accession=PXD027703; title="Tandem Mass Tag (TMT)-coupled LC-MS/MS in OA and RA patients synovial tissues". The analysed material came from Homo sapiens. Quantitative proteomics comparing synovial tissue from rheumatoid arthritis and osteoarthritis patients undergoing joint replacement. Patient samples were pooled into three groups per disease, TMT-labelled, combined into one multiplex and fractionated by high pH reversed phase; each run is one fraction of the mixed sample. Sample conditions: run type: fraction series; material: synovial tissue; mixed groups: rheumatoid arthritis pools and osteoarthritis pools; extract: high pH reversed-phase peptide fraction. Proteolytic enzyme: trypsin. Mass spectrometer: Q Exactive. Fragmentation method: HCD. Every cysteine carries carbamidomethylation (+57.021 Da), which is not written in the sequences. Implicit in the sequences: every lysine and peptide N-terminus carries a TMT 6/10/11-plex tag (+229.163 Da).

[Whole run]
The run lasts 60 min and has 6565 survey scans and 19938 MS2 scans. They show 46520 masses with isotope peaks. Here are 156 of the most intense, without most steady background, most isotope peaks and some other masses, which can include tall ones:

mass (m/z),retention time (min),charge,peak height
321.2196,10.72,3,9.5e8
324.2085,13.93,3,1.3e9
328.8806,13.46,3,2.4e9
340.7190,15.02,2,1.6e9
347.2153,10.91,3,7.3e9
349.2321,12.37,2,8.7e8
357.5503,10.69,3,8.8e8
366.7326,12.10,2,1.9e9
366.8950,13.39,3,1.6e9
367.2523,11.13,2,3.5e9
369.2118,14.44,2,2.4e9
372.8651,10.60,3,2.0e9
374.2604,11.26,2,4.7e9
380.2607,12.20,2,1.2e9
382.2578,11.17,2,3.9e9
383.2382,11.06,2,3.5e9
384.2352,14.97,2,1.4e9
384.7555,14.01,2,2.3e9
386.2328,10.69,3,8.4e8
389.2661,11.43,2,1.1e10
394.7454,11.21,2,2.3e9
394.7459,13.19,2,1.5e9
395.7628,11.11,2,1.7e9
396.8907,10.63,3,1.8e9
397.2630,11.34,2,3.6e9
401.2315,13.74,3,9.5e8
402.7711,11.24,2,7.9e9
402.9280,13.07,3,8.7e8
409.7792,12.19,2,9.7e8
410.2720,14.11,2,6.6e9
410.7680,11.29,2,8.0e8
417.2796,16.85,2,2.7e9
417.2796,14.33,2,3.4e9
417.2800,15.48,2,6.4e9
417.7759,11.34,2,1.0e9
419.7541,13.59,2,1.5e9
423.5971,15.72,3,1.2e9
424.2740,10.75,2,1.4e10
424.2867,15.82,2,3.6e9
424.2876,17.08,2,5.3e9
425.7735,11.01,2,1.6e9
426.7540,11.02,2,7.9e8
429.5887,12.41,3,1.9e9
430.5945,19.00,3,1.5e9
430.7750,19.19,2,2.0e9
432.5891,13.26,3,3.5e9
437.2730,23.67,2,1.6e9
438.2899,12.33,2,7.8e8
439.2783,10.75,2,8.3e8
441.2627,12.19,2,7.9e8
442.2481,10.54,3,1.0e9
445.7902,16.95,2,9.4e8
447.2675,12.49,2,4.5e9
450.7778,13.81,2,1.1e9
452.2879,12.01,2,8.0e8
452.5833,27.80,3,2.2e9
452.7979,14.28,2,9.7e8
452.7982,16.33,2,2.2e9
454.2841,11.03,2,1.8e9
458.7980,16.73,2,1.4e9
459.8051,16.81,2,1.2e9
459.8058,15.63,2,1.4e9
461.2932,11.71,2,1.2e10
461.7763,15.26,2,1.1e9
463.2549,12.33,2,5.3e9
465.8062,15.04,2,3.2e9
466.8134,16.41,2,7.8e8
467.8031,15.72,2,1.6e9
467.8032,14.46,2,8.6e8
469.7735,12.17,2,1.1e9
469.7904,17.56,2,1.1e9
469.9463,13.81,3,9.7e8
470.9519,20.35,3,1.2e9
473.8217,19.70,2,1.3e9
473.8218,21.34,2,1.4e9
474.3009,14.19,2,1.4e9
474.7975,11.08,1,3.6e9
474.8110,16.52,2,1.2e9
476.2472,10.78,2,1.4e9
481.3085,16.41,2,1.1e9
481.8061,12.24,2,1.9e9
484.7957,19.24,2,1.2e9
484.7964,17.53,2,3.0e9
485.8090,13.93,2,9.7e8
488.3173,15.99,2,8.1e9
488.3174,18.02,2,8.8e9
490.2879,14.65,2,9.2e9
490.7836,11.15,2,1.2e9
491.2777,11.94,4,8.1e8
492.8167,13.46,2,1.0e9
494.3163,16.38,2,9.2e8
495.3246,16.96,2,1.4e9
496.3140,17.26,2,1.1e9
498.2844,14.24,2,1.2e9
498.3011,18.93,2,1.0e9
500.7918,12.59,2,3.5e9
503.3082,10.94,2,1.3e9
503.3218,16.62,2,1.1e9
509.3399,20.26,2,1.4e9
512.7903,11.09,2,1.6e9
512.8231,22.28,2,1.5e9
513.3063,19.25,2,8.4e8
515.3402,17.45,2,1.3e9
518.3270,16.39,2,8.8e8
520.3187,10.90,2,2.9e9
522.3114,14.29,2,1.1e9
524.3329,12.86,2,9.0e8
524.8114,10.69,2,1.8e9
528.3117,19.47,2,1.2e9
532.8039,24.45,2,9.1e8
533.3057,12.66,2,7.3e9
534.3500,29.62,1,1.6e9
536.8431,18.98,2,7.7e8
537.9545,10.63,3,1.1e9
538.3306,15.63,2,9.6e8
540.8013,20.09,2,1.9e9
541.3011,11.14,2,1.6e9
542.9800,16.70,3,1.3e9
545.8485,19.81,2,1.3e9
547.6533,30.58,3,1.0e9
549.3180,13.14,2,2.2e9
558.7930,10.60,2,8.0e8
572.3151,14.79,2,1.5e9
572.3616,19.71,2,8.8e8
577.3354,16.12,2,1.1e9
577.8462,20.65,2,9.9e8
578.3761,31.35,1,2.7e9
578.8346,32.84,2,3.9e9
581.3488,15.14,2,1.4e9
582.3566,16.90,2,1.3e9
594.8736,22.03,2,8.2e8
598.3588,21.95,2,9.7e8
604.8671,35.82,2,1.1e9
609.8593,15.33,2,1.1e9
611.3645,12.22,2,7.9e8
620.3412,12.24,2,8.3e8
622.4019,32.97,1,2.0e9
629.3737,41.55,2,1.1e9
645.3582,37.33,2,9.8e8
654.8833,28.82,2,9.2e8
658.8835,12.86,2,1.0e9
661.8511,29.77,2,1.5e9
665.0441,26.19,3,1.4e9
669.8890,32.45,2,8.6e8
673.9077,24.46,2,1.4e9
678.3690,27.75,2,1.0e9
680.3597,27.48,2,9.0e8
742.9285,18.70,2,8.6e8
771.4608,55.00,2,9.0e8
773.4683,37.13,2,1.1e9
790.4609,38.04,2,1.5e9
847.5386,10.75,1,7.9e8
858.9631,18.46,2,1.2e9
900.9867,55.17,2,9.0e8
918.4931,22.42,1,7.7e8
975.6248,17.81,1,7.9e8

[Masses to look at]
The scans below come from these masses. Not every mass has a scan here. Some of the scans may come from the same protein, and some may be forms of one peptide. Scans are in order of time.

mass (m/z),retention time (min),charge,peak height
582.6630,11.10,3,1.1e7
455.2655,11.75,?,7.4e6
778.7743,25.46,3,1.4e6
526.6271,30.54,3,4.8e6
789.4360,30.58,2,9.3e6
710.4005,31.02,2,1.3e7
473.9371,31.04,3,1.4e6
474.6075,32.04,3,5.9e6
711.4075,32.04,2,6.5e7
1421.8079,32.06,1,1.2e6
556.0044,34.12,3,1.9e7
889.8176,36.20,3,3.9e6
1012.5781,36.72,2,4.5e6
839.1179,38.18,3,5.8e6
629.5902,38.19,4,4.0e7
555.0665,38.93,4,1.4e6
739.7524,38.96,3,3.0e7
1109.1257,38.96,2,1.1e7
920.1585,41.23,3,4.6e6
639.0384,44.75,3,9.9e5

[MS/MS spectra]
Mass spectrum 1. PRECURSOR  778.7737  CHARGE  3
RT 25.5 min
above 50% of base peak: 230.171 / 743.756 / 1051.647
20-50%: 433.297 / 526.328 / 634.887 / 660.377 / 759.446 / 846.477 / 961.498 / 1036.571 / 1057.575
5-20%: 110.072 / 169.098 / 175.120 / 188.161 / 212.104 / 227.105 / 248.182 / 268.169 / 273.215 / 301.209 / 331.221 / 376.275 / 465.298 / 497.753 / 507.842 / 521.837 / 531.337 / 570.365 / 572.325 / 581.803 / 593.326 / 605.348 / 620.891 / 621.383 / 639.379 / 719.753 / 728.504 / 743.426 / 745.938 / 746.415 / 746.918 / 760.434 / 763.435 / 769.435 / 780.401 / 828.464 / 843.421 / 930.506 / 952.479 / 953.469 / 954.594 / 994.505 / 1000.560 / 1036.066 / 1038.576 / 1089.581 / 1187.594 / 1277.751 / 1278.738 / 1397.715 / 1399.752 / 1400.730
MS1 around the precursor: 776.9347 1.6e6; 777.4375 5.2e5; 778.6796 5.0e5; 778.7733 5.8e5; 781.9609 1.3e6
What each peak is: y1 (175.120); y4 (728.504); y6 (954.594); y7 (1051.647); y7^2 (526.328); y9 (1277.751); y9^2 (639.379); b1 (331.221); b3 (531.337); b4 (660.377); b5 (759.446); b6 (846.477); b8 (1057.575); b6-H2O (828.464); intact tag (230.171)
Likeliest peptide: TSLEVSPNPEPPEKPVR, probability 99%
From: Bridging integrator 2 (BIN2, Q9UBW5)

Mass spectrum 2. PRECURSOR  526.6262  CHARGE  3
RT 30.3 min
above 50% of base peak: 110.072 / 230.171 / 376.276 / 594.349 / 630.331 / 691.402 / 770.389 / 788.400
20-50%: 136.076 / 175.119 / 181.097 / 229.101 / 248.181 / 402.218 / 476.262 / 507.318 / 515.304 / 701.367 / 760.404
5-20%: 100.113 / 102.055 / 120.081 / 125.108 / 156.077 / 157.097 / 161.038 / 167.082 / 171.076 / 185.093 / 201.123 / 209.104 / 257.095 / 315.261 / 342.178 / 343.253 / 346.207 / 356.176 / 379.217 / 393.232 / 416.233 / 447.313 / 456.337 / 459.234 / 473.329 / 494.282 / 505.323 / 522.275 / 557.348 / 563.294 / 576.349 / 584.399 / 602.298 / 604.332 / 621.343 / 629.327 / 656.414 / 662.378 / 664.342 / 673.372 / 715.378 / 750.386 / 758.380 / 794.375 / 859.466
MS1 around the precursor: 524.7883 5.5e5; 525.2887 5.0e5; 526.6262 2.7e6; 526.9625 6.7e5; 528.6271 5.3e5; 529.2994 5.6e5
What each peak is: y1 (376.276); y2 (507.318); y3 (594.349); y4 (691.402); y4^2 (346.207); b2 (402.218); b3 (515.304); b4 (630.331); b5 (701.367); b6 (788.400); b6-H2O (770.389); a5 (673.372); a6 (760.404); int(PS-CO) (157.097); int(PS-H2O) (167.082); int(PS) (185.093); intact tag (230.171)
Likeliest peptide: GDLDASVPSMK, probability 99%
From: Neuroblast differentiation-associated protein AHNAK (AHNAK, Q09666)

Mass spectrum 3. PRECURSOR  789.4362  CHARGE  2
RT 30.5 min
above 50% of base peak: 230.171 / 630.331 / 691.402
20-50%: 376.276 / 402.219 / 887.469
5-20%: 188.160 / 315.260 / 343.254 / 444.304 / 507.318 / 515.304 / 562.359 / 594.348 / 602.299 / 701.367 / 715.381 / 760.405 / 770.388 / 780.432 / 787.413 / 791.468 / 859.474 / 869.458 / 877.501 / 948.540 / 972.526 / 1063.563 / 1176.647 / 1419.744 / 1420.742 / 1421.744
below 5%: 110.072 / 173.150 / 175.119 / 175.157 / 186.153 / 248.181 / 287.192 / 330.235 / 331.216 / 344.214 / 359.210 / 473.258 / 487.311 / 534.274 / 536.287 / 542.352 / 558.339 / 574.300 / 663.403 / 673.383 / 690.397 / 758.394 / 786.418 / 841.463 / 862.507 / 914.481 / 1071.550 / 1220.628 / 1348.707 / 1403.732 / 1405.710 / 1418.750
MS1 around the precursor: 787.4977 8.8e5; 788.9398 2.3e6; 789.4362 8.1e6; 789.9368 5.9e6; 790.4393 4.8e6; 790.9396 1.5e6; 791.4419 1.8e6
The same neutral mass as scan 2, at another charge and at about the same time. Recurring here: scan 2's b2, b3, b4, b5, y1, y2, y3 and y4.
What each peak is: y1 (376.276); y2 (507.318); y3 (594.348); y4 (691.402); y6 (877.501); y7 (948.540); y8 (1063.563); y9 (1176.647); b1 (287.192); b2 (402.219); b3 (515.304); b4 (630.331); b5 (701.367); b7 (887.469); b9 (1071.550); b6-H2O (770.388); b7-H2O (869.458); a3 (487.311); a7 (859.474); precursor-H2O^2 (780.432); intact tag (230.171)
Likeliest peptide: GDLDASVPSMK, probability 99%
From: Neuroblast differentiation-associated protein AHNAK (AHNAK, Q09666)

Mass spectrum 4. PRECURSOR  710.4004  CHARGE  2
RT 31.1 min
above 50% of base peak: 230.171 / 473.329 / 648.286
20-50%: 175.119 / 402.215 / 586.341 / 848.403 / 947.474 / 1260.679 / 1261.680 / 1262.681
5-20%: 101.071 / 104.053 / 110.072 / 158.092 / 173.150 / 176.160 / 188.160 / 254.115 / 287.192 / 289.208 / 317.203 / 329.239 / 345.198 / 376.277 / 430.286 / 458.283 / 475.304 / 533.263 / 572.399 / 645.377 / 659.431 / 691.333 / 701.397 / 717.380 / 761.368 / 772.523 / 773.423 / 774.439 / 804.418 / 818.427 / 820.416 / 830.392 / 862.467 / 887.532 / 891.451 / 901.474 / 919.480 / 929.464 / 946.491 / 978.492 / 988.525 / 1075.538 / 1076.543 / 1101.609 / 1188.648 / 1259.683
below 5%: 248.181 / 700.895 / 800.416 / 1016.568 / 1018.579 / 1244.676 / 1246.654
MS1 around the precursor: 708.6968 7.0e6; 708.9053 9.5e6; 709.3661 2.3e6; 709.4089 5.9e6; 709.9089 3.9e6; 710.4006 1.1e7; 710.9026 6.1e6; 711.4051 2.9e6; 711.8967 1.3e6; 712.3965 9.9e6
What each peak is: y1 (376.277); y2 (473.329); y3 (572.399); y4 (659.431); y5 (772.523); y6 (887.532); y7 (1018.579); b1 (287.192); b2 (402.215); b3 (533.263); b4 (648.286); b5 (761.368); b6 (848.403); b7 (947.474); b6-H2O (830.392); b7-H2O (929.464); a7 (919.480); precursor-H2O^2 (701.397); immonium M (104.053); intact tag (230.171)
Likeliest peptide: GDMDISVPK, probability 99%
From: Neuroblast differentiation-associated protein AHNAK (AHNAK, Q09666)

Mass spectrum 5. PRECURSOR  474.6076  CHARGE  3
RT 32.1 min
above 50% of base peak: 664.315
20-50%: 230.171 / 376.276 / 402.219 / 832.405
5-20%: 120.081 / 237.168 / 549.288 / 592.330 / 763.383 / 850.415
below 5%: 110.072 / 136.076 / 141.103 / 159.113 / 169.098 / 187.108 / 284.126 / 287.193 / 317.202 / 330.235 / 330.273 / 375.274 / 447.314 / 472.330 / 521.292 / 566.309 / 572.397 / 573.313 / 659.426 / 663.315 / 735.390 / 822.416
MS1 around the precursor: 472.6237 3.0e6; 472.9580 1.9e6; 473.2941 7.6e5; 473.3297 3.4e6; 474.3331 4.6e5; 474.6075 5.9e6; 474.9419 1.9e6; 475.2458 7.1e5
What each peak is: y1 (376.276); y2^2 (237.168); y3 (572.397); y4 (659.426); b1 (287.193); b2 (402.219); b3 (549.288); b4 (664.315); b5 (763.383); b6 (850.415); b6-H2O (832.405); a3 (521.292); a5 (735.390); a6 (822.416); int(VS-CO) (159.113); int(VS-H2O) (169.098); int(VS) (187.108); immonium F (120.081); intact tag (230.171)
Likeliest peptide: GDFDVSVPK, probability 99%
From: Neuroblast differentiation-associated protein AHNAK (AHNAK, Q09666)

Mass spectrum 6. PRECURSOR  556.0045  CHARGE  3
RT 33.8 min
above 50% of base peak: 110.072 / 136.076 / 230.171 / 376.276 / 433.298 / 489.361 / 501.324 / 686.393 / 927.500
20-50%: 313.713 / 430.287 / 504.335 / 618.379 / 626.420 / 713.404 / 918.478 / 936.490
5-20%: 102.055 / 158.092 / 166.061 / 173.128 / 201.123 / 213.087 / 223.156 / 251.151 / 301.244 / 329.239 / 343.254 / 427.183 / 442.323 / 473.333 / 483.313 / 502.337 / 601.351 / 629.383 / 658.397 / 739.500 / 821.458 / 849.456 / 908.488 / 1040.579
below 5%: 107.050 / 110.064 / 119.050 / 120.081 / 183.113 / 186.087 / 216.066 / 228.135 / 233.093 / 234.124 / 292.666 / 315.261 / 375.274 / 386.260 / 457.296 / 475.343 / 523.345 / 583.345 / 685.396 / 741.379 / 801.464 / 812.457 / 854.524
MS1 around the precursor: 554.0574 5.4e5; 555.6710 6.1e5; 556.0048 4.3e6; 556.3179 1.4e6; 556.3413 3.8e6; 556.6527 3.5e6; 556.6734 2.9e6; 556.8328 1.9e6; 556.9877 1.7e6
What each peak is: y1 (376.276); y2 (489.361); y3 (626.420); y3^2 (313.713); y4 (739.500); y5 (854.524); y8^2 (583.345); b1 (329.239); b2 (430.287); b3 (501.324); b5 (713.404); b7 (927.500); b8 (1040.579); b3-H2O (483.313); a1 (301.244); a3 (473.333); int(PD) (213.087); int(LH-CO) (223.156); int(LH) (251.151); int(PDVD) (427.183); immonium H (110.072); intact tag (230.171)
Likeliest peptide: VTAPDVDLHLK, probability 99%
From: Neuroblast differentiation-associated protein AHNAK (AHNAK, Q09666)
Probable co-eluting peptide: LVDEYSLNAGK (3+), giving y2 (433.298); b2 (442.323); y3 (504.335); y4 (618.379); b4 (686.393); b5 (849.456); b6 (936.490)

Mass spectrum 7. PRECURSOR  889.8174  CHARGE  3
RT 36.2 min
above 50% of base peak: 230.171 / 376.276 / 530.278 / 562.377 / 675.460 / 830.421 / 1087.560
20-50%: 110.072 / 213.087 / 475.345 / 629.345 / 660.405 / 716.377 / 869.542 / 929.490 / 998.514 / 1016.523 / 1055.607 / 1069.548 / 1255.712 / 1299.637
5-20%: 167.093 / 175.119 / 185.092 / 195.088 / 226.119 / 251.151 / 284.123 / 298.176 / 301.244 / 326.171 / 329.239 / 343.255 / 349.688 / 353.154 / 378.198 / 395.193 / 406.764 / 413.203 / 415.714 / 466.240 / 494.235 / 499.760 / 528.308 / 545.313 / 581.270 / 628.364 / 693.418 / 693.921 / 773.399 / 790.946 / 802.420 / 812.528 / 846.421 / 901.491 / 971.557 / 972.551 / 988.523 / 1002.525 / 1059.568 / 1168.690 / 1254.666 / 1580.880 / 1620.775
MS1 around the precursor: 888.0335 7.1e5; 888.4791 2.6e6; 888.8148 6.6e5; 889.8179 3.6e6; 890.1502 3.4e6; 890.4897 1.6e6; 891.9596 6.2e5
What each peak is: y1 (376.276); y2 (475.345); y3 (562.377); y4 (675.460); y5^2 (406.764); y6 (869.542); y8 (1055.607); y8^2 (528.308); y9 (1168.690); y10 (1255.712); y10^2 (628.364); y13 (1580.880); y13^2 (790.946); b4 (530.278); b5 (629.345); b6 (716.377); b7 (773.399); b8 (830.421); b9 (929.490); b10 (1016.523); b11 (1087.560); b13 (1299.637); b10-H2O (998.514); b11-H2O (1069.548); a9 (901.491); a10 (988.523); a11 (1059.568); int(GH-CO) (167.093); int(PD-CO) (185.092); int(GH) (195.088); int(PD) (213.087); int(HL) (251.151); int(APD) (284.123); int(PDI) (326.171); int(PDIS) (413.203); immonium H (110.072); intact tag (230.171)
Likeliest peptide: GGADVSGGVSAPDISLGEGHLSVK, probability 99%
From: Neuroblast differentiation-associated protein AHNAK (AHNAK, Q09666)

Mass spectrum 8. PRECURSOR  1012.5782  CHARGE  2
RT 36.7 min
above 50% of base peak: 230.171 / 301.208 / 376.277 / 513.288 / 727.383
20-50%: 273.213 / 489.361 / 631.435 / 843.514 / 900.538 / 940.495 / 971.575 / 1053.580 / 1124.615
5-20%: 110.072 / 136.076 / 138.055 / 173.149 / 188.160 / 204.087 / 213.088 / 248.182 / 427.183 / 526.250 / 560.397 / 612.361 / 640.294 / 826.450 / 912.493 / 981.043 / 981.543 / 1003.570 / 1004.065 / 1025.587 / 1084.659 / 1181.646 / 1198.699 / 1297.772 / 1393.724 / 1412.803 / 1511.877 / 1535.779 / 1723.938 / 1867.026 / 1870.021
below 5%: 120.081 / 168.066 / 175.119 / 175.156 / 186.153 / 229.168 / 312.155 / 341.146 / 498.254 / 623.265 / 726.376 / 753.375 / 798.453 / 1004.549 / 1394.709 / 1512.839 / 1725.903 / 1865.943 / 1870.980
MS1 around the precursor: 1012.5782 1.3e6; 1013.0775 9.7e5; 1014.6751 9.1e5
What each peak is: y1 (376.277); y2 (489.361); y3 (560.397); y4 (631.435); y6 (843.514); y7 (900.538); y8 (971.575); y9 (1084.659); y10 (1198.699); y11 (1297.772); y12 (1412.803); y13 (1511.877); y15 (1723.938); b1 (301.208); b3 (513.288); b4 (612.361); b5 (727.383); b6 (826.450); b7 (940.495); b8 (1053.580); b9 (1124.615); b10 (1181.646); b12 (1393.724); b14 (1535.779); a1 (273.213); a6 (798.453); a8 (1025.587); precursor-H2O^2 (1003.570); precursor-NH3^2 (1004.065); int(PD) (213.088); int(PDV) (312.155); int(AGPD) (341.146); int(PDVD) (427.183); int(PDVDV) (526.250); int(PDVDVN) (640.294); intact tag (230.171)
Likeliest peptide: APDVDVNIAGPDAALK, probability 99%
From: Neuroblast differentiation-associated protein AHNAK (AHNAK, Q09666)

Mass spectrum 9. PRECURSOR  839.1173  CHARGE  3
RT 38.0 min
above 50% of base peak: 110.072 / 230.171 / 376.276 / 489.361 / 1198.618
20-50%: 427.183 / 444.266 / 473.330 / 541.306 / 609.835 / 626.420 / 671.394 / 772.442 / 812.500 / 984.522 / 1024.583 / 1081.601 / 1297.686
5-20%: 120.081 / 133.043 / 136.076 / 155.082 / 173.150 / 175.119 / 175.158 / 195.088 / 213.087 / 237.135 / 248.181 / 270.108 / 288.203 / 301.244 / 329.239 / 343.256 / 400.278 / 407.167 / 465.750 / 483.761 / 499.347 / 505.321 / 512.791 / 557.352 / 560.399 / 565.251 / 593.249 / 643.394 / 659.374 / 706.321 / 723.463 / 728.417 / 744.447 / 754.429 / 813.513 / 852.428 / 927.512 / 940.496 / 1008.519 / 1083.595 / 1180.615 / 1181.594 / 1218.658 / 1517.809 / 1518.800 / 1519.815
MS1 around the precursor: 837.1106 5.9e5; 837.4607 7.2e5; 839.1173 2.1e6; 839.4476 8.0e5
What each peak is: y1 (376.276); y2 (489.361); y3 (626.420); y4 (812.500); y6 (1024.583); y6^2 (512.791); y7 (1081.601); y7^2 (541.306); y8 (1218.658); y8^2 (609.835); y9^2 (659.374); b1 (329.239); b2 (444.266); b3 (557.352); b4 (671.394); b5 (772.442); b7 (984.522); b8 (1083.595); b9 (1198.618); b10 (1297.686); b14^2 (852.428); b5-H2O (754.429); b9-H2O (1180.615); b9-NH3 (1181.594); a1 (301.244); a5 (744.447); int(GP) (155.082); int(HG) (195.088); int(PD) (213.087); int(VH) (237.135); int(GPD) (270.108); int(HGPD) (407.167); int(PDVD) (427.183); immonium H (110.072); intact tag (230.171)
Likeliest peptide: VDINTPDVDVHGPDWHLK, probability 99%
From: Neuroblast differentiation-associated protein AHNAK (AHNAK, Q09666)

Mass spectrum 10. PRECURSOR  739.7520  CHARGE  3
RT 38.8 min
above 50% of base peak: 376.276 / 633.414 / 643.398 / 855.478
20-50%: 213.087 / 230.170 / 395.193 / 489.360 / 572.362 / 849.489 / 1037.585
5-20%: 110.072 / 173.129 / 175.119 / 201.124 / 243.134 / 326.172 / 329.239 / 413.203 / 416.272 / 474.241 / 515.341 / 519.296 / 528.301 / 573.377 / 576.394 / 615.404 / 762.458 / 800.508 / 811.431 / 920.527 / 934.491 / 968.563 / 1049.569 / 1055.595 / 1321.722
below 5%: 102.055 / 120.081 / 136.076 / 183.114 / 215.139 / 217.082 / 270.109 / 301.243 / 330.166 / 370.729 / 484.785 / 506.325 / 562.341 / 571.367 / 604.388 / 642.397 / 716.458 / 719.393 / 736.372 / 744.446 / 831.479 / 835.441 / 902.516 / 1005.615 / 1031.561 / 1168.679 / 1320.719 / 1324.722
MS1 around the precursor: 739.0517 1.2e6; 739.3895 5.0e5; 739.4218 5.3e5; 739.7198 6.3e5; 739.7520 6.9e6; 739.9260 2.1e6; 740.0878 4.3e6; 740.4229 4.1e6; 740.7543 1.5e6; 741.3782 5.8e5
What each peak is: y1 (376.276); y2 (489.360); y3 (576.394); y4 (633.414); y5 (762.458); y6 (849.489); y7 (920.527); y8 (1049.569); b1 (329.239); b2 (416.272); b3 (515.341); b4 (572.362); b5 (643.398); b7 (855.478); b8 (968.563); b9 (1055.595); b10 (1168.679); y4-H2O (615.404); y5-H2O (744.446); y6-H2O (831.479); y7-H2O (902.516); y8-H2O (1031.561); b9-H2O (1037.585); a1 (301.243); int(LS-CO) (173.129); int(LS-H2O) (183.114); int(LS) (201.124); int(PD) (213.087); int(LE-CO) (215.139); int(SE) (217.082); int(LE) (243.134); int(PDL) (326.172); int(SLE) (330.166); int(PDLS) (413.203); immonium E (102.055); intact tag (230.170)
Likeliest peptide: VSVGAPDLSLEASEGSIK, probability 99%
From: Neuroblast differentiation-associated protein AHNAK (AHNAK, Q09666)

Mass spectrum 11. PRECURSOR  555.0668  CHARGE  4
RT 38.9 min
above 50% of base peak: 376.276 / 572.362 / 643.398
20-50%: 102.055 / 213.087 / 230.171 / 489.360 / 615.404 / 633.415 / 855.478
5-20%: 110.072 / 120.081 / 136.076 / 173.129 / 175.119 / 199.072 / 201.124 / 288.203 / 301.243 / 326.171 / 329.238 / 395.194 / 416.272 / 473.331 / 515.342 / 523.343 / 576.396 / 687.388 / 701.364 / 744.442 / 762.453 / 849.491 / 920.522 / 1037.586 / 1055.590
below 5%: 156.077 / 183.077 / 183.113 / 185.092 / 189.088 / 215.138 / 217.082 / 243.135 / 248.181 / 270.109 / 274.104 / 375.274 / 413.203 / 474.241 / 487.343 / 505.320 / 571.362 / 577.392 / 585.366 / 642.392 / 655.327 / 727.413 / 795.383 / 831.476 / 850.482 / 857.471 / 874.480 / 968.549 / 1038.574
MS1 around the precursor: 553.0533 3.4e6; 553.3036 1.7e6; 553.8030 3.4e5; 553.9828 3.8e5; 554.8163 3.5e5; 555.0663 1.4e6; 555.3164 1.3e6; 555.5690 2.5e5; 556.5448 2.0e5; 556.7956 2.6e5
The same neutral mass as scan 10, at another charge and at about the same time. The peaks in common include that scan's b9, y1, y2, y3, y4, y5, y6 and y7.
What each peak is: y1 (376.276); y2 (489.360); y3 (576.396); y4 (633.415); y5 (762.453); y6 (849.491); y7 (920.522); b1 (329.238); b2 (416.272); b3 (515.342); b4 (572.362); b5 (643.398); b7 (855.478); b8 (968.549); b9 (1055.590); y4-H2O (615.404); y5-H2O (744.442); y6-H2O (831.476); b9-H2O (1037.586); a1 (301.243); a3 (487.343); int(LS-CO) (173.129); int(LS-H2O) (183.113); int(PD-CO) (185.092); int(SE-CO) (189.088); int(SE-H2O) (199.072); int(LS) (201.124); int(PD) (213.087); int(LE-CO) (215.138); int(SE) (217.082); int(LE) (243.135); int(SEG) (274.104); int(PDL) (326.171); int(PDLS) (413.203); int(PDLSLE) (655.327); immonium E (102.055); intact tag (230.171)
Likeliest peptide: VSVGAPDLSLEASEGSIK, probability 99%
From: Neuroblast differentiation-associated protein AHNAK (AHNAK, Q09666)

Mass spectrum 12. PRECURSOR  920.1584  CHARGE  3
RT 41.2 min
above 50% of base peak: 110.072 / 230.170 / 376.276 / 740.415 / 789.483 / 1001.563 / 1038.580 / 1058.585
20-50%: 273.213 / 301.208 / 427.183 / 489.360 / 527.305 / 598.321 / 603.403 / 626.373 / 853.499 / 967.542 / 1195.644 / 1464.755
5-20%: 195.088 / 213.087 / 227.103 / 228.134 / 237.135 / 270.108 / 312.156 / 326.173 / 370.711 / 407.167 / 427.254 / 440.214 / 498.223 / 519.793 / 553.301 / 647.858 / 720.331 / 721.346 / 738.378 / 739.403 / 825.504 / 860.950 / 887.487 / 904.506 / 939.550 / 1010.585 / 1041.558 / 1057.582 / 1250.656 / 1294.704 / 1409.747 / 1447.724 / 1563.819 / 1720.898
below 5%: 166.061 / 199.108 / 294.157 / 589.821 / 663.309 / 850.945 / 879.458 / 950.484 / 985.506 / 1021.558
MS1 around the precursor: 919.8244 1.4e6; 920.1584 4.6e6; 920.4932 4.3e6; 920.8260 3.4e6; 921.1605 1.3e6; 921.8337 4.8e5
What each peak is: y1 (376.276); y2 (489.360); y3 (603.403); y4 (789.483); y5 (904.506); y6 (1001.563); y7 (1058.585); y8 (1195.644); y8^2 (598.321); y9 (1294.704); y9^2 (647.858); y10 (1409.747); y13 (1720.898); y13^2 (860.950); b1 (301.208); b3 (527.305); b4 (626.373); b5 (740.415); b6 (853.499); b7 (967.542); b8 (1038.580); b10 (1250.656); b12 (1464.755); b13 (1563.819); b14^2 (850.945); b15^2 (879.458); y5-NH3 (887.487); y7-NH3 (1041.558); b8-NH3 (1021.558); b12-NH3 (1447.724); a1 (273.213); a6 (825.504); a7 (939.550); a8 (1010.585); int(HG) (195.088); int(PE-CO) (199.108); int(PD) (213.087); int(PE) (227.103); int(NL) (228.134); int(VH) (237.135); int(GPD) (270.108); int(VHG) (294.157); int(PDV) (312.156); int(PEV) (326.173); int(HGPD) (407.167); int(PDVD) (427.183); int(PEVN) (440.214); int(PEVNL) (553.301); int(PDVDVH) (663.309); immonium H (110.072); intact tag (230.170)
Likeliest peptide: APEVNLNAPDVDVHGPDWNLK, probability 99%
From: Neuroblast differentiation-associated protein AHNAK (AHNAK, Q09666)

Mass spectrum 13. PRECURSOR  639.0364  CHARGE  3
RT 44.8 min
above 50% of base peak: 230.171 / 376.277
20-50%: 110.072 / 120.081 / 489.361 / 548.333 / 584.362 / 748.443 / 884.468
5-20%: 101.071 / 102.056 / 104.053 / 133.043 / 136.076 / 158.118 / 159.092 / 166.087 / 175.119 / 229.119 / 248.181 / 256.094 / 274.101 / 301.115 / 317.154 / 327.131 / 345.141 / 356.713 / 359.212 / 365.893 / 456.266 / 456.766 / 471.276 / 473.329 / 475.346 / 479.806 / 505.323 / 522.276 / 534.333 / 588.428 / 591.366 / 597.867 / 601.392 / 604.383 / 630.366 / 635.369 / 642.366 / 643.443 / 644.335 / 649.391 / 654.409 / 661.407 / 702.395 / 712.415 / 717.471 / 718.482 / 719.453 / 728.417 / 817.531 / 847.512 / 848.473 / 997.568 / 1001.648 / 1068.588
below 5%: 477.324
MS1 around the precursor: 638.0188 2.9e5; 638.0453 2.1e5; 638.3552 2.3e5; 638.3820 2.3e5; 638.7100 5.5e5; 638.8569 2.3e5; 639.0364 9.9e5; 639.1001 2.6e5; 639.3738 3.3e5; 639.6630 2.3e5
What each peak is: y1 (376.277); y2 (489.361); y3 (604.383); y4 (661.407); y5 (748.443); y6 (847.512); b3 (471.276); b4 (584.362); b5 (712.415); b7 (884.468); b8 (997.568); b9 (1068.588); int(QGD) (301.115); immonium Q (101.071); intact tag (230.171)
Likeliest peptide: GPSLQGDLAVSGDIK, probability 99%
From: Neuroblast differentiation-associated protein AHNAK (AHNAK, Q09666)

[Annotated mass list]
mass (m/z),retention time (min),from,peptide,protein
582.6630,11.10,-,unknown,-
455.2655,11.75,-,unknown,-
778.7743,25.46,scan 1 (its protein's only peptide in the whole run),TSLEVSPNPEPPEKPVR,BIN2 (rests on one peptide)
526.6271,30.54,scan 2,GDLDASVPSMK,AHNAK
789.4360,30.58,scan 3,GDLDASVPSMK,AHNAK
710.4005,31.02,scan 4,GDMDISVPK,AHNAK
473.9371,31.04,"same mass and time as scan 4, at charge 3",GDMDISVPK,AHNAK
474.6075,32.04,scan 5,GDFDVSVPK,AHNAK
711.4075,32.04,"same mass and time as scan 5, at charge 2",GDFDVSVPK,AHNAK
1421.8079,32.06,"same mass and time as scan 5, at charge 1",GDFDVSVPK,AHNAK
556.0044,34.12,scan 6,VTAPDVDLHLK,AHNAK
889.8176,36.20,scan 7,GGADVSGGVSAPDISLGEGHLSVK,AHNAK
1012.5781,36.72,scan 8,APDVDVNIAGPDAALK,AHNAK
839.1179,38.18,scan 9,VDINTPDVDVHGPDWHLK,AHNAK
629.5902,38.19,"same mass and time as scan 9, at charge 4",VDINTPDVDVHGPDWHLK,AHNAK
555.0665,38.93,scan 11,VSVGAPDLSLEASEGSIK,AHNAK
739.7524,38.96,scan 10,VSVGAPDLSLEASEGSIK,AHNAK
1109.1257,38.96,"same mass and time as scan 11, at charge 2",VSVGAPDLSLEASEGSIK,AHNAK
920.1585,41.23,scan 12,APEVNLNAPDVDVHGPDWNLK,AHNAK
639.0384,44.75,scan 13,GPSLQGDLAVSGDIK,AHNAK

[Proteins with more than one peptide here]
- Scans 2, 3, 4, 5, 6, 7, 8, 9, 10, 11, 12 and 13: 10 peptides of Neuroblast differentiation-associated protein AHNAK (AHNAK, Q09666). These scans cover residues 3453-3473, 4535-4543, 4762-4779, 4865-4873, 4916-4926, 5057-5072, 5313-5323, 5367-5381, 5385-5402 and 5568-5591 of its 5890 residues.